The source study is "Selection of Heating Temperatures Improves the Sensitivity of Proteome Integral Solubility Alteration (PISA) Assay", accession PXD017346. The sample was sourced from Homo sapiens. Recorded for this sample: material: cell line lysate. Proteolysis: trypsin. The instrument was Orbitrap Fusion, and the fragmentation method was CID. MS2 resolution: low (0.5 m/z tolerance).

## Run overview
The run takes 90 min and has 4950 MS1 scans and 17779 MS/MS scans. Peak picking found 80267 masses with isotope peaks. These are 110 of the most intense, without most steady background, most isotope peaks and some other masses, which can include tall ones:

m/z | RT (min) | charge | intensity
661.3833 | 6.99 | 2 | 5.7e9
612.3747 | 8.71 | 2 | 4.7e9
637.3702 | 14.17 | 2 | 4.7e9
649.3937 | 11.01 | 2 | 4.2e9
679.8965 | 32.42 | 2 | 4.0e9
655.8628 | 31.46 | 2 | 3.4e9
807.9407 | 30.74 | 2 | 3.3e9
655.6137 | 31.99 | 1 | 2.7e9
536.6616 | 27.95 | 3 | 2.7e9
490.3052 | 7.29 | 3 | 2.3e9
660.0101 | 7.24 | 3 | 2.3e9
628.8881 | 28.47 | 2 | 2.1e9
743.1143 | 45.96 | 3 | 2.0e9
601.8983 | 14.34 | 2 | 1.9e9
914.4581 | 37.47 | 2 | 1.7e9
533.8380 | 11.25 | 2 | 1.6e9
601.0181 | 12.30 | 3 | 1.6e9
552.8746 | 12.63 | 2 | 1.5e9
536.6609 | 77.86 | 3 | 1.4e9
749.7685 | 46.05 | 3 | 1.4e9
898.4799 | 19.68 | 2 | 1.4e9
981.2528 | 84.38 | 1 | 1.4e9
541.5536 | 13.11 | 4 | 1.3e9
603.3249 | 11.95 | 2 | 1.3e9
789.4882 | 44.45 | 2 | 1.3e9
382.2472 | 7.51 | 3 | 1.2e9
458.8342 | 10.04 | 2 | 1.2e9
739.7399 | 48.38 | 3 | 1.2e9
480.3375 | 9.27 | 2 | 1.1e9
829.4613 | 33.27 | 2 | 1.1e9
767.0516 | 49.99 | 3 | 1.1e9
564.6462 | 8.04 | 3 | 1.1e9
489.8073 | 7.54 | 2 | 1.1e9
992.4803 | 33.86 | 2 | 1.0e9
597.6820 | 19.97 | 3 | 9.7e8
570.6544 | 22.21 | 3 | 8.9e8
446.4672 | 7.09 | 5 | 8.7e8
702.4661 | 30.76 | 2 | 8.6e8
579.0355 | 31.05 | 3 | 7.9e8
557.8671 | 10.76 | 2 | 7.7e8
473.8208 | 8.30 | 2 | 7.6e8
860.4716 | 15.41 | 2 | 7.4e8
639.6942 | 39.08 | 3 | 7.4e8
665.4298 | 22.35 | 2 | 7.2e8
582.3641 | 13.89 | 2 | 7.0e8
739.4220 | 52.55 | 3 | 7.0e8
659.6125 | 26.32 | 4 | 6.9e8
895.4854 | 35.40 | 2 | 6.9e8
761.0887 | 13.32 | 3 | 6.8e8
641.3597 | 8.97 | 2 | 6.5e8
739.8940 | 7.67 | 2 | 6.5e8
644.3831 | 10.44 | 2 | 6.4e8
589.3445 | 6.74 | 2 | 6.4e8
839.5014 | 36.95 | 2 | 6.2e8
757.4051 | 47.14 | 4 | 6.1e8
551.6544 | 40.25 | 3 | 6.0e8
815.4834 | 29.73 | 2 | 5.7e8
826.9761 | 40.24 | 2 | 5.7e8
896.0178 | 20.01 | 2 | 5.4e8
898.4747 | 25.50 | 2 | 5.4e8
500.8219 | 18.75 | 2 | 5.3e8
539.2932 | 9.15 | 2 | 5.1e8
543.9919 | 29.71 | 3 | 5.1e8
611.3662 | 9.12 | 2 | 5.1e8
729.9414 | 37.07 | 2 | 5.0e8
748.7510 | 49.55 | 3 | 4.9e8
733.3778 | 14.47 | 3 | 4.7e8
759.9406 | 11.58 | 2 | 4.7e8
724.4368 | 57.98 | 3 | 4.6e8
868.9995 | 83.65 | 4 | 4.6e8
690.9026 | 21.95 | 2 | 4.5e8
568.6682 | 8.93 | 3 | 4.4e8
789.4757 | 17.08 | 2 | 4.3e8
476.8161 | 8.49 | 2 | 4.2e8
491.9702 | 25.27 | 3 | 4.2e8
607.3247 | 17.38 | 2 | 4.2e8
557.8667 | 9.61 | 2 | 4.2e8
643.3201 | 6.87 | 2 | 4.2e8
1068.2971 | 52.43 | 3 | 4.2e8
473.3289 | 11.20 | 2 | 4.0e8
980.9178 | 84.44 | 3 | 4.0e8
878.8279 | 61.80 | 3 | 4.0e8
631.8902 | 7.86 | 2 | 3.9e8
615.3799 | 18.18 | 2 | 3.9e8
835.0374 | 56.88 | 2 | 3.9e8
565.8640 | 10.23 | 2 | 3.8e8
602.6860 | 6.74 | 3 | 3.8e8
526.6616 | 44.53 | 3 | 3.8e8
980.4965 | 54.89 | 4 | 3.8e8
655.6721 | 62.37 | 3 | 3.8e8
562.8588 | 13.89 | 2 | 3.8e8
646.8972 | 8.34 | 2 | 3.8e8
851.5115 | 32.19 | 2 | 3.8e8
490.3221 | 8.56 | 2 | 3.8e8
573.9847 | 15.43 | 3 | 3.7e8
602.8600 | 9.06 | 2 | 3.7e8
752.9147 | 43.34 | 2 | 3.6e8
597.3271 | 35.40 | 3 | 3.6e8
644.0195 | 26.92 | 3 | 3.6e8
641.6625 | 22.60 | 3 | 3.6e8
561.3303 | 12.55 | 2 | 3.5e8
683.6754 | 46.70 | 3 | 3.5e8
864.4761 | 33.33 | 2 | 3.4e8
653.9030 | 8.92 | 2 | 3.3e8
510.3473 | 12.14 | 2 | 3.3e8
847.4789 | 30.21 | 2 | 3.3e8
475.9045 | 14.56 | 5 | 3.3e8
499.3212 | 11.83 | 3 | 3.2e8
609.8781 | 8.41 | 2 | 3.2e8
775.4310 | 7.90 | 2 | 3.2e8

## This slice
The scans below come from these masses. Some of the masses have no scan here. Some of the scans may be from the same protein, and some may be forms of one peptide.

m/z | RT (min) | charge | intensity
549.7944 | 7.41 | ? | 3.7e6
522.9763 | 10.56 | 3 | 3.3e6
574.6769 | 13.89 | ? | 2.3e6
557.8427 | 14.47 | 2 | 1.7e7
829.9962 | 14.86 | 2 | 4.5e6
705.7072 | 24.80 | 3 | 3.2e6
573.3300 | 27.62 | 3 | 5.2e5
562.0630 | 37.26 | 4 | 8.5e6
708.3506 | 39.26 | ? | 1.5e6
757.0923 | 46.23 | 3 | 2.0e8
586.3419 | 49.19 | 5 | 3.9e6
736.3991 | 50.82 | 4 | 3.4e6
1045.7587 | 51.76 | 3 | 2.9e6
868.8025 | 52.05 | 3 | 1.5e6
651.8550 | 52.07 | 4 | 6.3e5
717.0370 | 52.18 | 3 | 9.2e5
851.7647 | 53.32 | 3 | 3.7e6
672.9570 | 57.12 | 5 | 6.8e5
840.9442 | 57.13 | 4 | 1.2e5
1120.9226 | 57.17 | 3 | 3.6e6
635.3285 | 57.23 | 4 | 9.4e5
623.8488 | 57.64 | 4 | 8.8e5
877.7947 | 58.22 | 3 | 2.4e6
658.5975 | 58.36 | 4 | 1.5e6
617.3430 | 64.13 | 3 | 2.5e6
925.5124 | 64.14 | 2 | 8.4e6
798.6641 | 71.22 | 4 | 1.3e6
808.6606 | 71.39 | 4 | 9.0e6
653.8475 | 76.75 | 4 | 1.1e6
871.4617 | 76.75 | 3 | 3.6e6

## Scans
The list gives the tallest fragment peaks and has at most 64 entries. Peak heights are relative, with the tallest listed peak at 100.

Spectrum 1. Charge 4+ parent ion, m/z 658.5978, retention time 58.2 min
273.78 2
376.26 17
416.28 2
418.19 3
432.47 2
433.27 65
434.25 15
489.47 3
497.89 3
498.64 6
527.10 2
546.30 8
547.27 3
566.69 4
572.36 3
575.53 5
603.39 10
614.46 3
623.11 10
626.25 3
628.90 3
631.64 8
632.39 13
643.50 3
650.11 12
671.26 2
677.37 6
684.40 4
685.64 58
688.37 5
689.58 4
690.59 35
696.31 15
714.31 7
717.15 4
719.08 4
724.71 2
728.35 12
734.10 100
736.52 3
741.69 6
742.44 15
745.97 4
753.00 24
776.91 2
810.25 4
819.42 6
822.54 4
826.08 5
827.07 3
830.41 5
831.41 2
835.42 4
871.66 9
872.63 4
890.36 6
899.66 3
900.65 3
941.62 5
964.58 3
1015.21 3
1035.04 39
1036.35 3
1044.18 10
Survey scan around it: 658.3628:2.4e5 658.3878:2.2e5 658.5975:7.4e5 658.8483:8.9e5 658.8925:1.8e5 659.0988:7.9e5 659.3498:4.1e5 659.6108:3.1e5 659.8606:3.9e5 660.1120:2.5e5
Rank 1: (tmt)-SVSQGFC(cam)FNILC(cam)VGETGLGK(tmt), probability 0.99
From: Septin-6 (SEPTIN6, Q14141)
Ions assigned:
376.26 y1
433.27 y2
434.25 y2 13C
546.30 y3
547.27 y3 13C
603.39 y4
685.64 b10²⁺
835.42 b6
871.66 b13²⁺

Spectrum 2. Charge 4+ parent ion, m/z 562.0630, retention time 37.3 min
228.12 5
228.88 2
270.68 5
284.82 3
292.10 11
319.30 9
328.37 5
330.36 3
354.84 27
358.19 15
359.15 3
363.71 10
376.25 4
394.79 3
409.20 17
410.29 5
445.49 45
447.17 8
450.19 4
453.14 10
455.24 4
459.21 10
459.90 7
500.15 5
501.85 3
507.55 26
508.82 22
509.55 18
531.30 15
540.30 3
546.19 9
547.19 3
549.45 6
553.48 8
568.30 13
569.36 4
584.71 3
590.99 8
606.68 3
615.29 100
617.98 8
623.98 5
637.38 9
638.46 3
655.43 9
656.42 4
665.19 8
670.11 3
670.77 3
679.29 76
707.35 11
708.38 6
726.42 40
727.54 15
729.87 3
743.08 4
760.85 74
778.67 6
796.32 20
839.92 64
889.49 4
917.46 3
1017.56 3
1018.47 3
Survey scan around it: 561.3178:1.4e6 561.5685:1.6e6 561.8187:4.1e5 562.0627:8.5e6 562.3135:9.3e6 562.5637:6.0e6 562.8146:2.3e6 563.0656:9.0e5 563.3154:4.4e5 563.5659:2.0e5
Rank 1: (tmt)-GAPISAYQIVVEELHPHR, probability 0.99
From: Receptor-type tyrosine-protein phosphatase kappa (PTPRK, Q15262)
Ions assigned:
358.19 b2
359.15 b2 13C
363.71 b6²⁺
394.79 y6²⁺
409.20 y3
410.29 y3 13C
445.49 b7²⁺
453.14 y11³⁺
455.24 b3
459.21 y7²⁺
507.55 y12³⁺
508.82 y8²⁺
531.30 y13³⁺
540.30 a4
546.19 y4
547.19 y4 13C
568.30 b4
569.36 b4 13C
615.29 b10²⁺ or y10²⁺
637.38 b5-H2O
638.46 b5-H2O 13C
655.43 b5
656.42 b5 13C
679.29 y11²⁺
726.42 b6
727.54 b6 13C
760.85 y12²⁺
796.32 y13²⁺
839.92 y14²⁺
889.49 b7
917.46 y7
1017.56 b8

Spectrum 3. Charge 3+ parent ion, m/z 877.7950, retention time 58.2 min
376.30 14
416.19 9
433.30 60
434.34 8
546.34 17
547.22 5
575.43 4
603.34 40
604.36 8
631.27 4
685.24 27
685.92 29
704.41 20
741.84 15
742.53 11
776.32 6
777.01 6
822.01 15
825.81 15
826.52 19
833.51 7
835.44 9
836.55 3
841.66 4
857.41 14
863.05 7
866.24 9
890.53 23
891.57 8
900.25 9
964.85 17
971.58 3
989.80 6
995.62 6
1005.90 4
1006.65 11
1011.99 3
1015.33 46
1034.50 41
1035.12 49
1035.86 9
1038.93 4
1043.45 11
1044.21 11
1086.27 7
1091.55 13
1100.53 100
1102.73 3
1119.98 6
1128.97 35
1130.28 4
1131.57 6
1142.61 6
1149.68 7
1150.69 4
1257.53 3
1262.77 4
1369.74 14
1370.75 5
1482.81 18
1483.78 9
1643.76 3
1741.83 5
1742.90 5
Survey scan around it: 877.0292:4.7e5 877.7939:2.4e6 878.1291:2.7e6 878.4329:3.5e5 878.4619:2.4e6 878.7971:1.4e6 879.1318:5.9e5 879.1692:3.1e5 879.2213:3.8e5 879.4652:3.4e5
Same neutral mass as scan 1, in a different charge state and at about the same time. Recurring here: that scan's b6, b10²⁺, y1, y2, y3 and y4.
Rank 1: (tmt)-SVSQGFC(cam)FNILC(cam)VGETGLGK(tmt), probability 0.99
From: Septin-6 (SEPTIN6, Q14141)
Ions assigned:
376.30 y1
416.19 b2
433.30 y2
434.34 y2 13C
546.34 y3
547.22 y3 13C
575.43 y9²⁺
603.34 y4
604.36 y4 13C
631.27 b4
685.24 b10²⁺
704.41 y5
741.84 b11²⁺
822.01 b12²⁺
833.51 y6
835.44 b6
836.55 b6 13C
890.53 y7
891.57 y7 13C
900.25 b14²⁺
964.85 b15²⁺
971.58 y8-H2O
995.62 b7
1005.90 b16-H2O²⁺
1015.33 b16²⁺
1034.50 b17-H2O²⁺
1043.45 b17²⁺
1100.53 b18²⁺
1128.97 b19²⁺
1131.57 y9-H2O
1142.61 b8
1149.68 y9
1150.69 y9 13C
1262.77 y10
1369.74 b10
1370.75 b10 13C
1482.81 b11
1483.78 b11 13C
1741.83 b13
1742.90 b13 13C

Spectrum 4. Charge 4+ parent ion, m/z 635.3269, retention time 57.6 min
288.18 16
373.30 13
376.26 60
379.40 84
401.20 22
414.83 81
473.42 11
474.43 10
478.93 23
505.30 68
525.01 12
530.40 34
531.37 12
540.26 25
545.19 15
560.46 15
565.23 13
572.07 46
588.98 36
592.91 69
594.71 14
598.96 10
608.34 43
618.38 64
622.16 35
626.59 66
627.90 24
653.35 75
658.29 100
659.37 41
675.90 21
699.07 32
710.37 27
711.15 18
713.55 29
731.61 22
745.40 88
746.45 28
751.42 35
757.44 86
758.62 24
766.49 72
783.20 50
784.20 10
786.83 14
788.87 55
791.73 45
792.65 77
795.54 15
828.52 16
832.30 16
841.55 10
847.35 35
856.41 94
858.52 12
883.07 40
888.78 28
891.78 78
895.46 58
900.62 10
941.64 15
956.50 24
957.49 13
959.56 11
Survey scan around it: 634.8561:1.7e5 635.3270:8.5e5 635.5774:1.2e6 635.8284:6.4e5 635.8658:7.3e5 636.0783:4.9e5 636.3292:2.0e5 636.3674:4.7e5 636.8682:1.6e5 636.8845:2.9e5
Rank 1: (tmt)-DAELVAQWNYC(cam)TLSQEILR, probability 0.99
From: Replication termination factor 2 (RTF2, Q9BY42)
Ions assigned:
288.18 y2
373.30 y6²⁺
401.20 y3
530.40 y4
531.37 y4 13C
545.19 b3
560.46 y9²⁺
658.29 y5 or b4
699.07 y11²⁺
710.37 b10²⁺
745.40 y6
746.45 y6 13C
757.44 b5
758.62 b5 13C
791.73 y12²⁺
828.52 b6
856.41 y13²⁺
858.52 y7
891.78 y14²⁺
956.50 b7
957.49 b7 13C
959.56 y8

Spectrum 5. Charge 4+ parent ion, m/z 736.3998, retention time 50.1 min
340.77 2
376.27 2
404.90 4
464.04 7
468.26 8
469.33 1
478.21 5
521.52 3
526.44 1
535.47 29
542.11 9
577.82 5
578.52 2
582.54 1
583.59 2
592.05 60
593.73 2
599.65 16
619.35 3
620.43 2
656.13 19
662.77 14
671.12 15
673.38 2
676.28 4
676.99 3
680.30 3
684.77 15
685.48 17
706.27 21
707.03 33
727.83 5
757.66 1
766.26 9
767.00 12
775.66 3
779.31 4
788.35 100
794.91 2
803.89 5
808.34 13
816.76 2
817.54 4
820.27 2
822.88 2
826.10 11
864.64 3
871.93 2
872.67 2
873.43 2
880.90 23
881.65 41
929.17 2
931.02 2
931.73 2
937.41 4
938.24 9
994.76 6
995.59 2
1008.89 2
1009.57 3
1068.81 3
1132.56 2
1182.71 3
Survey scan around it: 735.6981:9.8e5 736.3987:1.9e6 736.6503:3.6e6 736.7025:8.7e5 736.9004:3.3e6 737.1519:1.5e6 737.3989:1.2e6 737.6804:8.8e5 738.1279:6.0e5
Rank 1: (tmt)-THPDQFNLWYTLDRPPIGWK(tmt), probability 0.99
From: NADH-cytochrome b5 reductase 2 (CYB5R2, Q6BCY4)
Ions assigned:
340.77 b4²⁺
404.90 b5²⁺
468.26 b2
469.33 b2 13C
478.21 b6²⁺
535.47 b7²⁺
542.11 y7²⁺
592.05 b8²⁺
599.65 y8²⁺
619.35 y3
656.13 y9²⁺
680.30 b4
684.77 b9²⁺
706.27 y10²⁺
766.26 b10²⁺
788.35 y11²⁺
808.34 b5
826.10 y18³⁺
880.90 y12²⁺
931.02 b13²⁺
994.76 y14²⁺

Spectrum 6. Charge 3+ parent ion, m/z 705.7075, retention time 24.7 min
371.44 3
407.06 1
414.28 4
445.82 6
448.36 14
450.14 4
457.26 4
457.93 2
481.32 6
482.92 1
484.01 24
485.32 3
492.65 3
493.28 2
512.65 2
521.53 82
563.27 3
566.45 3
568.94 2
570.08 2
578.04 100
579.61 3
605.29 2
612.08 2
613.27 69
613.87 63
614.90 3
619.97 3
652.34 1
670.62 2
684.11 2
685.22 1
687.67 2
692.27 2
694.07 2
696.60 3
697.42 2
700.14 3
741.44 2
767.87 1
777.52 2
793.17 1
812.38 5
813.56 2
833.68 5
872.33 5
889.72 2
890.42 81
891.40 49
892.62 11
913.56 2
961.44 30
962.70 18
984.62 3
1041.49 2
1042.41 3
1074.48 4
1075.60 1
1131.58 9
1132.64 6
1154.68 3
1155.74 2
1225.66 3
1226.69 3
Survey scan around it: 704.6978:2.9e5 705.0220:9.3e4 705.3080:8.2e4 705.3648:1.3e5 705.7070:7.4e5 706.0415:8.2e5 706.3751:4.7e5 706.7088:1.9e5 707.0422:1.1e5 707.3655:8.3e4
Rank 1: (tmt)-IQQAAATAGLAPTELC(cam)DR, probability 0.99
From: Methionine--tRNA ligase, mitochondrial (MARS2, Q96GW9)
Ions assigned:
445.82 y7²⁺
448.36 b7-H2O²⁺
450.14 y3
481.32 y8²⁺
484.01 b8-H2O²⁺
521.53 b9²⁺
563.27 y4
566.45 y10²⁺
578.04 b10²⁺
613.27 b11²⁺
692.27 y5
741.44 b5
812.38 b6
813.56 b6 13C
833.68 b15²⁺
872.33 y7-H2O
890.42 y7
891.40 y7 13C
913.56 b7
961.44 y8
984.62 b8
1041.49 b9
1074.48 y9
1075.60 y9 13C
1131.58 y10
1132.64 y10 13C
1154.68 b10
1155.74 b10 13C
1225.66 b11

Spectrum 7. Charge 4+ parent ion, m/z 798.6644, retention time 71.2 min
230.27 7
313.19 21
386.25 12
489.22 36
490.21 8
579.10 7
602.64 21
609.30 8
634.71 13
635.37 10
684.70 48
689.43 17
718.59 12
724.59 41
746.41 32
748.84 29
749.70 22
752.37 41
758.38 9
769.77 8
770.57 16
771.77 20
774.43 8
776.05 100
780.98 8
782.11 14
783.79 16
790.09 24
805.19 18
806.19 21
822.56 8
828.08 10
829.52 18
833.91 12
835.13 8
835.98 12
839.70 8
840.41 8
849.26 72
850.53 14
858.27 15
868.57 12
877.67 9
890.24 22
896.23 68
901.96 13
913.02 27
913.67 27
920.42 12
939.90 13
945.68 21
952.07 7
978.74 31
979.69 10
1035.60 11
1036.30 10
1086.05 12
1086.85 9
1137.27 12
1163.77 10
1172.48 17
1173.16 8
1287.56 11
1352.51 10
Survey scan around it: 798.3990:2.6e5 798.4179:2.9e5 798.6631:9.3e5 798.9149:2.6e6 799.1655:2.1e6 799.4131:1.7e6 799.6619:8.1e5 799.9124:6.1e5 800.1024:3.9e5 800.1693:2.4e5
Rank 1: unknown

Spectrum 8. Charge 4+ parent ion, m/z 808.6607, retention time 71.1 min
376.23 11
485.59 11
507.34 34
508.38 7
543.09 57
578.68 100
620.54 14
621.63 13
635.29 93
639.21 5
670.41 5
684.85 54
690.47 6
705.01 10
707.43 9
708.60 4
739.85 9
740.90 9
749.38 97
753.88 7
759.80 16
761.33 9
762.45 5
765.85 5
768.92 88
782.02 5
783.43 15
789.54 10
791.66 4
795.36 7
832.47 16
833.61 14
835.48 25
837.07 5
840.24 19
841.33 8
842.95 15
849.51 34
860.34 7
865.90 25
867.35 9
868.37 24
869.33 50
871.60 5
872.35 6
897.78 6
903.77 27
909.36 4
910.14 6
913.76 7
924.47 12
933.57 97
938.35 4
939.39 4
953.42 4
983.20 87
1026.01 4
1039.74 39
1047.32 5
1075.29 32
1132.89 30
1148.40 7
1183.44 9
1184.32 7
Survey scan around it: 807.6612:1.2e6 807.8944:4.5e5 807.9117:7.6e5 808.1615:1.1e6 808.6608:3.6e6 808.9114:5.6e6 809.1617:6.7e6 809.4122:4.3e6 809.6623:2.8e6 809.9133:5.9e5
Rank 1: not identified

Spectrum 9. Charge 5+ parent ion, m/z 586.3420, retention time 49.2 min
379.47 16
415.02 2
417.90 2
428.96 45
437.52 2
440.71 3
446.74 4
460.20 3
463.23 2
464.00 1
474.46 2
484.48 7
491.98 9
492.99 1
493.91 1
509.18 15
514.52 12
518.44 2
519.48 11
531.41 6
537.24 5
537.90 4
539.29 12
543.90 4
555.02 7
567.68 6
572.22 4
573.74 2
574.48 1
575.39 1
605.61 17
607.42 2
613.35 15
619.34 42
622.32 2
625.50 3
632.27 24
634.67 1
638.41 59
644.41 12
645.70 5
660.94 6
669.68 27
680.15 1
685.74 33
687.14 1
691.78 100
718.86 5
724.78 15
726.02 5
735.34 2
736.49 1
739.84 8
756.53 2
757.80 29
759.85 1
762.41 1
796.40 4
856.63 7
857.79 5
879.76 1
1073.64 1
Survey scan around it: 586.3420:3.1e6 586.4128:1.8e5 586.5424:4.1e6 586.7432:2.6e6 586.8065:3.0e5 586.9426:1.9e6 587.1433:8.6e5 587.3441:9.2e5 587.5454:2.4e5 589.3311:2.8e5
Rank 1: (tmt)-STLILVC(cam)GPPPLIQTAAHPNLEK(tmt), probability 0.99
From: NADH-cytochrome b5 reductase 2 (CYB5R2, Q6BCY4)
Ions assigned:
379.47 b5²⁺
428.96 b6²⁺
519.48 y7²⁺
531.41 b3
605.61 y9²⁺
619.34 y15³⁺
638.41 y16³⁺
644.41 b4
669.68 y10²⁺
691.78 y17³⁺
724.78 y18³⁺
739.84 b12²⁺
757.80 b5
856.63 b6
857.79 b6 13C

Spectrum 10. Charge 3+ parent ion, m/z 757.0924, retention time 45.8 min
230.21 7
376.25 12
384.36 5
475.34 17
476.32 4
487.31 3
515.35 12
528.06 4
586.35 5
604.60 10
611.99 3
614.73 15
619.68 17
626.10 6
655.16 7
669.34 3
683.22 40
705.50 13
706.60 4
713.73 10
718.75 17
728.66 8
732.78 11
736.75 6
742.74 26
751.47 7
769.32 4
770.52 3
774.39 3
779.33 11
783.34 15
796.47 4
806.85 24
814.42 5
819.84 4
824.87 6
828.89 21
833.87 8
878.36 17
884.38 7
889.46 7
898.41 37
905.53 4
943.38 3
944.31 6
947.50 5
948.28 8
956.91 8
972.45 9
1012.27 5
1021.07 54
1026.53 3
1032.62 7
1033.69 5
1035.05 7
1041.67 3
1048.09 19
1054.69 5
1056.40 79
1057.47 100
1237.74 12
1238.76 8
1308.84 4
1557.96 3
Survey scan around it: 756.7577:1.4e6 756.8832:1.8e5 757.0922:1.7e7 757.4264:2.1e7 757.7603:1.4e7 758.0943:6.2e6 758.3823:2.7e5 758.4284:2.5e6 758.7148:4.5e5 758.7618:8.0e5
Rank 1: not identified

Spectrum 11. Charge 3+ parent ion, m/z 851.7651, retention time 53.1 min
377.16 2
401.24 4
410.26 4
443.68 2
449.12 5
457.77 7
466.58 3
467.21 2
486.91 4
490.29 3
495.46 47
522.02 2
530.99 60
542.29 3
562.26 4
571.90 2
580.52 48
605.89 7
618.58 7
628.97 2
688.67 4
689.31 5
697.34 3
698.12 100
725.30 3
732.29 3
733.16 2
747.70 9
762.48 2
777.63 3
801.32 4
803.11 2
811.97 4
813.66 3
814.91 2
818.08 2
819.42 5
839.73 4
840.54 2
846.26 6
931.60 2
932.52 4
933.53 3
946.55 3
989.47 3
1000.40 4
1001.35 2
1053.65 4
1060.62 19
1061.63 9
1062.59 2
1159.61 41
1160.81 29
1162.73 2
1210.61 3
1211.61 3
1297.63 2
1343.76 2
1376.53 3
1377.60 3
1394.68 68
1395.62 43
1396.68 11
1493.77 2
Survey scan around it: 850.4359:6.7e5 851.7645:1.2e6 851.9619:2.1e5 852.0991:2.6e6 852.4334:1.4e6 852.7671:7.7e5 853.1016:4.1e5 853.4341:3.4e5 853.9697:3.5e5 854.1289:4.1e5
Rank 1: (tmt)-FLQNSLGAVPSPIDC(cam)YLC(cam)NR, probability 0.99
From: Cystathionine gamma-lyase (CTH, P32929)
Ions assigned:
377.16 b1
449.12 y3
490.29 b2
495.46 b7²⁺
530.99 b8²⁺
562.26 y4
580.52 b9²⁺
605.89 y9²⁺
628.97 b10²⁺
698.12 y11²⁺
725.30 y5
732.29 b4
733.16 b4 13C
747.70 y12²⁺
777.63 b13²⁺
819.42 b5
932.52 b6
933.53 b6 13C
989.47 b7
1000.40 y7
1001.35 y7 13C
1060.62 b8
1061.63 b8 13C
1159.61 b9
1160.81 b9 13C
1210.61 y9
1211.61 y9 13C
1297.63 y10
1343.76 b11
1377.60 y11-NH3
1394.68 y11
1395.62 y11 13C
1493.77 y12

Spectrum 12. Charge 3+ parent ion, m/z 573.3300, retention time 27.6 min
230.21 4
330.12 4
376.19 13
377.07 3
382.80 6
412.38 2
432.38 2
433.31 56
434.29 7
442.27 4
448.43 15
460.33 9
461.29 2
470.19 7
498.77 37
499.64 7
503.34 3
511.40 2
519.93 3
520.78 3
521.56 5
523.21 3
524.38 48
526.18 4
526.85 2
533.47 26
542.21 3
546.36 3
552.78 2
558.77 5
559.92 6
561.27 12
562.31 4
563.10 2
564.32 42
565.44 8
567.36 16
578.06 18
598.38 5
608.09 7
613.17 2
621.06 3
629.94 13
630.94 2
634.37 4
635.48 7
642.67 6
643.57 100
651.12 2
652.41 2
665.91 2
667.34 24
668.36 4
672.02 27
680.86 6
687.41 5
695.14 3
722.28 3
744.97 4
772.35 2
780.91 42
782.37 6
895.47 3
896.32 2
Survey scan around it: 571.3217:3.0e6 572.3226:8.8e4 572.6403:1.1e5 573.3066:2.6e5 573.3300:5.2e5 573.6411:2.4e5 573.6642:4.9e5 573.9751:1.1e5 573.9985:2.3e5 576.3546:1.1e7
Rank 1: (tmt)-VLPQPMTSAMGK(tmt), probability 0.99
From: Protein NEDD1 (NEDD1, Q8NHV4)
Ions assigned:
376.19 y1
377.07 y1 13C
433.31 y2
434.29 y2 13C
442.27 b2
448.43 b6²⁺
498.77 b7²⁺
511.40 a3
533.47 b8-H2O²⁺
564.32 y3
565.44 y3 13C
567.36 precursor-H2O³⁺
578.06 b9²⁺
629.94 y10-H2O²⁺
635.48 y4
643.57 b10²⁺
667.34 b4
668.36 b4 13C
672.02 b11²⁺
722.28 y5
895.47 b6
896.32 b6 13C

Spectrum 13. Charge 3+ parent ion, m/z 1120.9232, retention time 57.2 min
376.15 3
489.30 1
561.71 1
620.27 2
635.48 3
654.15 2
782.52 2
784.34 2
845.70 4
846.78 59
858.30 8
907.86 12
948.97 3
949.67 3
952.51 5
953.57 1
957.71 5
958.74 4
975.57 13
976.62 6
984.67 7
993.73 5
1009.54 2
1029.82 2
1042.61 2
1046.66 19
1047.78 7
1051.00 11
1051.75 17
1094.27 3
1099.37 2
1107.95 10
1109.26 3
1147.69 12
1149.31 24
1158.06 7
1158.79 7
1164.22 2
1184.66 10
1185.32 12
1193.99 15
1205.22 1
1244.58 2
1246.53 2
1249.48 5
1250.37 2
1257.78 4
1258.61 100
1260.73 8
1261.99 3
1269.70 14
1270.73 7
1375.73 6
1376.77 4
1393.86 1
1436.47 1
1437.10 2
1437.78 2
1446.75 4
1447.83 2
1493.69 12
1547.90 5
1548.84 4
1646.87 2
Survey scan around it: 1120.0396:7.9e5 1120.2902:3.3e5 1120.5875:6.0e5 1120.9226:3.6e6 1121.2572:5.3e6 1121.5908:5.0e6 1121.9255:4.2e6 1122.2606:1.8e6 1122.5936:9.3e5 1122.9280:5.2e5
Rank 1: (tmt)-GETHQGIGLFPSNFVTADLTAEPEMIK(tmt), probability 0.99
From: Signal transducing adapter molecule 1 (STAM, Q92783)
Ions assigned:
635.48 b10²⁺
858.30 b14²⁺
907.86 b15²⁺
952.51 b7
953.57 b7 13C
975.57 y6
976.62 y6 13C
984.67 b17-H2O²⁺
993.73 b17²⁺
1009.54 b8
1046.66 y7 or y17²⁺
1051.00 b18²⁺
1107.95 b19²⁺
1147.69 y8
1149.31 b20-H2O²⁺
1158.06 b20²⁺
1184.66 b21-H2O²⁺
1193.99 b21²⁺
1258.61 b22²⁺
1260.73 y9
1261.99 y21²⁺
1269.70 b10
1270.73 b10 13C
1375.73 y10
1376.77 y10 13C
1446.75 y11
1447.83 y11 13C
1493.69 b26²⁺
1547.90 y12
1548.84 y12 13C
1646.87 y13

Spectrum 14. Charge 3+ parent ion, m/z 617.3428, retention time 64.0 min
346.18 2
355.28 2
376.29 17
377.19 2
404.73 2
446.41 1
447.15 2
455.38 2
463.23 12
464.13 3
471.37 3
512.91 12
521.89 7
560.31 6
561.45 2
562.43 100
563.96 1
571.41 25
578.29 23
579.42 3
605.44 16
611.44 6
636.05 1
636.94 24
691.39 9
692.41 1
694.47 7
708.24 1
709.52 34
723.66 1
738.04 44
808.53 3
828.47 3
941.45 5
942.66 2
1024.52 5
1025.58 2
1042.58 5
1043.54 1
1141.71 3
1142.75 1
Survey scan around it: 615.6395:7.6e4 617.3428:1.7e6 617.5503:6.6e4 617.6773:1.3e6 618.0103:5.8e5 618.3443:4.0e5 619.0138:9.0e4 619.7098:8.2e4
Rank 1: (tmt)-PLC(cam)DLLTVMDSK(tmt), probability 0.99
From: Importin subunit alpha-5 (KPNA1, P52294) (or a close relative)
Ions assigned:
355.28 y4²⁺
376.29 y1
377.19 y1 13C
404.73 y5²⁺
463.23 y2
464.13 y2 13C
471.37 b6²⁺
512.91 b7-H2O²⁺
521.89 b7²⁺
560.31 y3-H2O
561.45 y3-H2O 13C
562.43 b8-H2O²⁺
571.41 b8²⁺
578.29 y3
579.42 y3 13C
611.44 precursor-H2O³⁺
636.94 b9²⁺
691.39 y4-H2O
692.41 y4-H2O 13C
694.47 b10²⁺
709.52 y4
738.04 b11²⁺
808.53 y5
828.47 b5
941.45 b6
1024.52 b7-H2O
1025.58 b7-H2O 13C
1042.58 b7
1043.54 b7 13C
1141.71 b8
1142.75 b8 13C

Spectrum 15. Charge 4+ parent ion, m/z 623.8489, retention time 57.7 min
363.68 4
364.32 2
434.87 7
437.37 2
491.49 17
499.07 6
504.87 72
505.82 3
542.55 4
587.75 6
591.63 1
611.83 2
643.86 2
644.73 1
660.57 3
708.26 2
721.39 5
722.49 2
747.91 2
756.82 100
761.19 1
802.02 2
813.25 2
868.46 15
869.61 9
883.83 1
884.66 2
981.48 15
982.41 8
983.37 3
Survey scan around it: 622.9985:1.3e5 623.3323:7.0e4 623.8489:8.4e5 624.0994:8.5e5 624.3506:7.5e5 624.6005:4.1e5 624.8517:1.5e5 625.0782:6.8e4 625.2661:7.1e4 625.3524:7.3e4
Rank 1: (tmt)-GDGFDFLPQLNSVFPPRK(tmt), probability 0.90
From: Protein NEDD1 (NEDD1, Q8NHV4)
Ions assigned:
491.49 b7²⁺
504.87 y11³⁺
542.55 y12³⁺
643.86 y9²⁺
660.57 b10²⁺
721.39 b5
722.49 b5 13C
756.82 y11²⁺
868.46 b6
869.61 b6 13C
981.48 b7
982.41 b7 13C

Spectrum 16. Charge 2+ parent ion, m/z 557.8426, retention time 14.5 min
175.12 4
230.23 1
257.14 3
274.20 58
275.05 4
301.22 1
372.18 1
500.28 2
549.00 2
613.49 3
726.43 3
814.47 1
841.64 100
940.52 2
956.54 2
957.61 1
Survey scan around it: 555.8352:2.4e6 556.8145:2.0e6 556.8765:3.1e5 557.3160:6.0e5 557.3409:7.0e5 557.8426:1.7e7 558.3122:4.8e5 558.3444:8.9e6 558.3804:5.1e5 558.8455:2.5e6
Rank 1: unknown

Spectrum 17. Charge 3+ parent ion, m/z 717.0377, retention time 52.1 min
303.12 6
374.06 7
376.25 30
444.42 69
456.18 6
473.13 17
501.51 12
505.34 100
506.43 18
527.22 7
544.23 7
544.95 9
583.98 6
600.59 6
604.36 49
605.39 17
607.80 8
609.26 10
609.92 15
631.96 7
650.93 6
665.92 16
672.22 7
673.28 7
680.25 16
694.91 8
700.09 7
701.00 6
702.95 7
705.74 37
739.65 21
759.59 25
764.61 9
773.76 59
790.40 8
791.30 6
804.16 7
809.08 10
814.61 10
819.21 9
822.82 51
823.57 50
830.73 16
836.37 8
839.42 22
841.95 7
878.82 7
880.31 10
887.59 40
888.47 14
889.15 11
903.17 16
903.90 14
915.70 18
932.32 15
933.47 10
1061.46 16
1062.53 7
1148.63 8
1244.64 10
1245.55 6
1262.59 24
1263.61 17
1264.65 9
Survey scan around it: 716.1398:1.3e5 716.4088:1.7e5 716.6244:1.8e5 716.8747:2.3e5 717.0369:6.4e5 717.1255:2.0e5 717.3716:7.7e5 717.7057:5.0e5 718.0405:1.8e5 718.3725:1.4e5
Rank 1: NGMAVAQFLESNPWVEK(tmt), probability 0.99
From: Cystathionine gamma-lyase (CTH, P32929)
Ions assigned:
303.12 b3
374.06 b4
376.25 y1
444.42 y5²⁺
456.18 b5-NH3
473.13 b5
501.51 y6²⁺
505.34 y2
506.43 y2 13C
527.22 b6-NH3
544.23 b6
544.95 y7²⁺
604.36 y3
605.39 y3 13C
609.26 y8²⁺
631.96 b12²⁺
665.92 y9²⁺
672.22 b7
680.25 b13²⁺
739.65 y10²⁺
773.76 b14²⁺
790.40 y4
819.21 b8
822.82 b15²⁺
839.42 y12²⁺
887.59 y5 or b16²⁺
932.32 b9
933.47 b9 13C
1061.46 b10
1062.53 b10 13C
1148.63 b11
1262.59 b12
1263.61 b12 13C

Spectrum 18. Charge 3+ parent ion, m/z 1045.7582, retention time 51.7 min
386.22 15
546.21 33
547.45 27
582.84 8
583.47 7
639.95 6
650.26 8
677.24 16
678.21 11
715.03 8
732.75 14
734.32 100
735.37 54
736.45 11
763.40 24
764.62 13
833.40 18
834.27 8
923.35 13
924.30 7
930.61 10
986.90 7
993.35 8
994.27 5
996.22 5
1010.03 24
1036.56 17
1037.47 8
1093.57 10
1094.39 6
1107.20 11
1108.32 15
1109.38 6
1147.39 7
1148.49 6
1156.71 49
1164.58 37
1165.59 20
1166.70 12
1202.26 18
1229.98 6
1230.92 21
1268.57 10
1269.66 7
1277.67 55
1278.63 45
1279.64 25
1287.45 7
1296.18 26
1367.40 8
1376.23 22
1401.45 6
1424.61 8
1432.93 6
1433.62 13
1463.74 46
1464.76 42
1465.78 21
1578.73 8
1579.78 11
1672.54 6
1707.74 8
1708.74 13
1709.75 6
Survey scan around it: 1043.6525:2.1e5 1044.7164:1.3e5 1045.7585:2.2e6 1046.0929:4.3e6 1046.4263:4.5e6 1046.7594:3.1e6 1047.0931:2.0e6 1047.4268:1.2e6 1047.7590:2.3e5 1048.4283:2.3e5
Rank 1: (tmt)-EC(cam)MLC(cam)LGALWDEC(cam)C(cam)DC(cam)VGMC(cam)NPR, probability 0.99
From: Twisted gastrulation protein homolog 1 (TWSG1, Q9GZX9)
Ions assigned:
386.22 y3
546.21 y4
582.84 b8²⁺
650.26 b3
677.24 y5
715.03 y11²⁺
734.32 y6
735.37 y6 13C
763.40 b4
833.40 y7
834.27 y7 13C
923.35 b5
924.30 b5 13C
993.35 y8
994.27 y8 13C
1036.56 b6
1037.47 b6 13C
1093.57 b7
1094.39 b7 13C
1107.20 y18²⁺
1108.32 y9
1109.38 y9 13C
1164.58 b8
1165.59 b8 13C
1229.98 b18²⁺
1268.57 y10
1269.66 y10 13C
1277.67 b9
1278.63 b9 13C
1463.74 b10
1464.76 b10 13C
1578.73 b11
1672.54 y13
1707.74 b12

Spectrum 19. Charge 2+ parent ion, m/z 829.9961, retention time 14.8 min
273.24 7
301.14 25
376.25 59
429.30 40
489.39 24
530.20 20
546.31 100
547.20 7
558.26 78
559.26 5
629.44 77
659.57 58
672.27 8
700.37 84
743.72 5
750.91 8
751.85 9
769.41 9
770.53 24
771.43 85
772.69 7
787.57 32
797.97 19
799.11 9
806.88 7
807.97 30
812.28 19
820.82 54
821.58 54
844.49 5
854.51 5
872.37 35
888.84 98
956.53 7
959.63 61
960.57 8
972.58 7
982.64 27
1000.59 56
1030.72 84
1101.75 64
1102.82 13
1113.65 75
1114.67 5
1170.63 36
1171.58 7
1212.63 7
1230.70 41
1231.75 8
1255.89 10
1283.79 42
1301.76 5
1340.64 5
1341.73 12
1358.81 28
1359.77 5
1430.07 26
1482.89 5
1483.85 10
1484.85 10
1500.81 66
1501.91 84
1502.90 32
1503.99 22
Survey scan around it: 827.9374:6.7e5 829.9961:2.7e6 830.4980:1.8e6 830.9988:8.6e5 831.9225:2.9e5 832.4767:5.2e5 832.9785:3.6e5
Rank 1: (tmt)-AQEAAATQLGLK(tmt), probability 0.99
From: Protoporphyrinogen oxidase (PPOX, P50336)
Ions assigned:
273.24 a1
301.14 b1
376.25 y1
429.30 b2
489.39 y2
530.20 a3
546.31 y3
547.20 y3 13C
558.26 b3
559.26 b3 13C
629.44 b4
659.57 y4
700.37 b5
770.53 y5-NH3
771.43 b6
787.57 y5
820.82 precursor-H2O²⁺
844.49 a7
854.51 b7-H2O
872.37 b7
959.63 y7
960.57 y7 13C
972.58 a8
982.64 b8-H2O
1000.59 b8
1030.72 y8
1101.75 y9
1102.82 y9 13C
1113.65 b9
1114.67 b9 13C
1170.63 b10
1171.58 b10 13C
1212.63 y10-H2O
1230.70 y10
1231.75 y10 13C
1283.79 b11
1341.73 y11-NH3
1358.81 y11
1359.77 y11 13C

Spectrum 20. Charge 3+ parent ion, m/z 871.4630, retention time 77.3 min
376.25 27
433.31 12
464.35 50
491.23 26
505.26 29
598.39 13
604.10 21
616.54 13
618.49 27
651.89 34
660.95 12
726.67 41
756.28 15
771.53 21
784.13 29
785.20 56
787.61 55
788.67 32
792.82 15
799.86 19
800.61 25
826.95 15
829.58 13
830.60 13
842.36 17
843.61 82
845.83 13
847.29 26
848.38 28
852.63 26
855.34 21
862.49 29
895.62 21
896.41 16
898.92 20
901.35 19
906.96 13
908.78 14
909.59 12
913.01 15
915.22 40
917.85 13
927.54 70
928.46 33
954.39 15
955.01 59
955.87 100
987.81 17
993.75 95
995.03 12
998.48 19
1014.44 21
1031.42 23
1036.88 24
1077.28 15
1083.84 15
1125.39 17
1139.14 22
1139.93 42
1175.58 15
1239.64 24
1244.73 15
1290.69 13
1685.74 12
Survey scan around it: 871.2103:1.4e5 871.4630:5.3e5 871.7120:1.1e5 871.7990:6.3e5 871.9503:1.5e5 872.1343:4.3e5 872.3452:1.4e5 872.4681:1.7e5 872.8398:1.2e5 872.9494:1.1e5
Rank 1: (tmt)-ELSDLLDFSAMFSPPVNSGK(tmt), probability 0.90
From: Transcription factor 12 (TCF12, Q99081)
Ions assigned:
376.25 y1
433.31 y2
464.35 y7²⁺
651.89 b10-H2O²⁺
660.95 b10²⁺
726.67 b11²⁺
787.61 b5
788.67 b5 13C
799.86 b12²⁺ or y13²⁺
830.60 y6
843.61 b13²⁺
927.54 y7
928.46 y7 13C
1014.44 y8
1685.74 b13

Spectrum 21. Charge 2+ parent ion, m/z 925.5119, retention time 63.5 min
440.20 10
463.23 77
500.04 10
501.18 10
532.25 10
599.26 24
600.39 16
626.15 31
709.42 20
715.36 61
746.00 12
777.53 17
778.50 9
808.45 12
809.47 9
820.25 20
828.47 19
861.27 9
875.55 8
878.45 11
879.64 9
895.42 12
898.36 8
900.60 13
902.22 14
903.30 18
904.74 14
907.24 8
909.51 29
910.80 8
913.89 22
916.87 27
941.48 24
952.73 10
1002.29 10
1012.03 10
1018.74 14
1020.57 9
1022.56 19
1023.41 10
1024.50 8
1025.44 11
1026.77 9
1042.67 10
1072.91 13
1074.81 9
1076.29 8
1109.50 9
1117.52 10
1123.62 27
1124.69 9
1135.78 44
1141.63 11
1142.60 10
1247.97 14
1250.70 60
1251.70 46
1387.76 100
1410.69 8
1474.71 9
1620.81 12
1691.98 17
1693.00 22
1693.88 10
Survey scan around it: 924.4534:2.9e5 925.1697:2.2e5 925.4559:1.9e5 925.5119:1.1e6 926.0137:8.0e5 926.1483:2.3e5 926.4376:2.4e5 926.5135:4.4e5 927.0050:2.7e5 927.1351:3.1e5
The same neutral mass as scan 14, at another charge. Recurring here: scan 14's b5, b6, b7, b8, y2, y4 and y5.
Rank 1: (tmt)-PLC(cam)DLLTVMDSK(tmt), probability 0.99
From: Importin subunit alpha-5 (KPNA1, P52294) (or a close relative)
Ions assigned:
440.20 b2
463.23 y2
600.39 b3
626.15 y9²⁺
709.42 y4
715.36 b4
808.45 y5
828.47 b5
909.51 y6
941.48 b6
1022.56 y7
1023.41 y7 13C
1042.67 b7
1123.62 b8-H2O
1124.69 b8-H2O 13C
1135.78 y8
1141.63 b8
1250.70 y9
1251.70 y9 13C
1387.76 b10
1410.69 y10
1474.71 b11

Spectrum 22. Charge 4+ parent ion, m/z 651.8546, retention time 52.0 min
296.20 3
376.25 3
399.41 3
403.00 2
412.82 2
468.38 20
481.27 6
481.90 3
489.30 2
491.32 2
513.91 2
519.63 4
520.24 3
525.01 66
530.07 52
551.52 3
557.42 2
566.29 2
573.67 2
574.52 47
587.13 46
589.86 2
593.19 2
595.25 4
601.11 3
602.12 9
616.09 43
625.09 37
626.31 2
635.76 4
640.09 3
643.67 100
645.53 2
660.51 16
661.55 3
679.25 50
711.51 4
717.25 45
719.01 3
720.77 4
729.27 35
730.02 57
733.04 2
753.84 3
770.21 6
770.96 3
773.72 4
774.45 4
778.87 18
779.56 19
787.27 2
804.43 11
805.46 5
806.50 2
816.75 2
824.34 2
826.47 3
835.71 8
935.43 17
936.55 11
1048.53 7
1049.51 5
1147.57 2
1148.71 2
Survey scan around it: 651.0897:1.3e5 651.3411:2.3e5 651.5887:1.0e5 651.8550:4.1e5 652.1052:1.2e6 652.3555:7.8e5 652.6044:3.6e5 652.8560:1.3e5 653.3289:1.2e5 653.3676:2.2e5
Rank 1: (tmt)-MNESLMLVTALNPHIGYDK(tmt), probability 0.99
From: Fumarate hydratase, mitochondrial (FH, P07954)
Ions assigned:
376.25 y1
412.82 y5²⁺
468.38 b6²⁺
491.32 y2
525.01 b7²⁺
530.07 y7²⁺
574.52 b8²⁺
587.13 y8²⁺ or b3-NH3
616.09 b9-H2O²⁺
625.09 b9²⁺
643.67 y9²⁺
660.51 b10²⁺
679.25 y10²⁺
711.51 y4
717.25 b11²⁺
729.27 y11²⁺
778.87 y12²⁺
804.43 b5
805.46 b5 13C
824.34 y5
835.71 y13²⁺
935.43 b6
936.55 b6 13C
1048.53 b7
1049.51 b7 13C
1147.57 b8

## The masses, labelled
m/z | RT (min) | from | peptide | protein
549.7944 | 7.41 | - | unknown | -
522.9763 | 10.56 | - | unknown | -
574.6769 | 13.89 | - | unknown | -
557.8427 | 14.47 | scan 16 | unknown | -
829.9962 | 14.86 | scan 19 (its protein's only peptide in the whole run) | (tmt)-AQEAAATQLGLK(tmt) | PPOX (rests on one peptide)
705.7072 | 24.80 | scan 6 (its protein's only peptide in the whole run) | (tmt)-IQQAAATAGLAPTELC(cam)DR | MARS2 (rests on one peptide)
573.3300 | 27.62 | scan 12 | (tmt)-VLPQPMTSAMGK(tmt) | NEDD1
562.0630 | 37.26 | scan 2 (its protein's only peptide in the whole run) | (tmt)-GAPISAYQIVVEELHPHR | PTPRK (rests on one peptide)
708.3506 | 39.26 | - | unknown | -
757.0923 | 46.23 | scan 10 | unknown | -
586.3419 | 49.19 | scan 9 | (tmt)-STLILVC(cam)GPPPLIQTAAHPNLEK(tmt) | CYB5R2
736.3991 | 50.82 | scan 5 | (tmt)-THPDQFNLWYTLDRPPIGWK(tmt) | CYB5R2
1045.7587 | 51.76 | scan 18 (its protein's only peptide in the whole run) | (tmt)-EC(cam)MLC(cam)LGALWDEC(cam)C(cam)DC(cam)VGMC(cam)NPR | TWSG1 (rests on one peptide)
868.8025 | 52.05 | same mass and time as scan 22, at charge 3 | (tmt)-MNESLMLVTALNPHIGYDK(tmt) | FH
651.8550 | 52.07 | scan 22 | (tmt)-MNESLMLVTALNPHIGYDK(tmt) | FH
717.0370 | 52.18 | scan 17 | NGMAVAQFLESNPWVEK(tmt) | CTH
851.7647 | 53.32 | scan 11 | (tmt)-FLQNSLGAVPSPIDC(cam)YLC(cam)NR | CTH
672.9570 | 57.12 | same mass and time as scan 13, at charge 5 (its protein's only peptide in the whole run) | (tmt)-GETHQGIGLFPSNFVTADLTAEPEMIK(tmt) | STAM (rests on one peptide)
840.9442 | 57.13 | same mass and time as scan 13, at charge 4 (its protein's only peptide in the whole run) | (tmt)-GETHQGIGLFPSNFVTADLTAEPEMIK(tmt) | STAM (rests on one peptide)
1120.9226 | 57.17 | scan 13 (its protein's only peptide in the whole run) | (tmt)-GETHQGIGLFPSNFVTADLTAEPEMIK(tmt) | STAM (rests on one peptide)
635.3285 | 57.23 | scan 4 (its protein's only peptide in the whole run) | (tmt)-DAELVAQWNYC(cam)TLSQEILR | RTF2 (rests on one peptide)
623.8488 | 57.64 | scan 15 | (tmt)-GDGFDFLPQLNSVFPPRK(tmt) | NEDD1
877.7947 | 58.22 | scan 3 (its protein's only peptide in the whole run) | (tmt)-SVSQGFC(cam)FNILC(cam)VGETGLGK(tmt) | SEPTIN6 (rests on one peptide)
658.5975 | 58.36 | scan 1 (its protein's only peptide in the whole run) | (tmt)-SVSQGFC(cam)FNILC(cam)VGETGLGK(tmt) | SEPTIN6 (rests on one peptide)
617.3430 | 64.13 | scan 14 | (tmt)-PLC(cam)DLLTVMDSK(tmt) | KPNA1 (or a close relative)
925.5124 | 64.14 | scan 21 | (tmt)-PLC(cam)DLLTVMDSK(tmt) | KPNA1 (or a close relative)
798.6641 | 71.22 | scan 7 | unknown | -
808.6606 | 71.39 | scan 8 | unknown | -
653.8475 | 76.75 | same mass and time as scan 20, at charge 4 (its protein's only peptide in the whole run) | (tmt)-ELSDLLDFSAMFSPPVNSGK(tmt) | TCF12 (rests on one peptide)
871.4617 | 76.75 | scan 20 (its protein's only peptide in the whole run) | (tmt)-ELSDLLDFSAMFSPPVNSGK(tmt) | TCF12 (rests on one peptide)

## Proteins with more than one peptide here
- Scans 5 and 9: 2 peptides of NADH-cytochrome b5 reductase 2 (CYB5R2, Q6BCY4). These scans cover residues 203-222 and 243-265 of its 276 residues.
- Scans 11 and 17: 2 peptides of Cystathionine gamma-lyase (CTH, P32929). These scans cover residues 238-257 and 272-288 of its 405 residues.
- Scans 12 and 15: 2 peptides of Protein NEDD1 (NEDD1, Q8NHV4). These scans cover residues 352-363 and 430-447 of its 660 residues.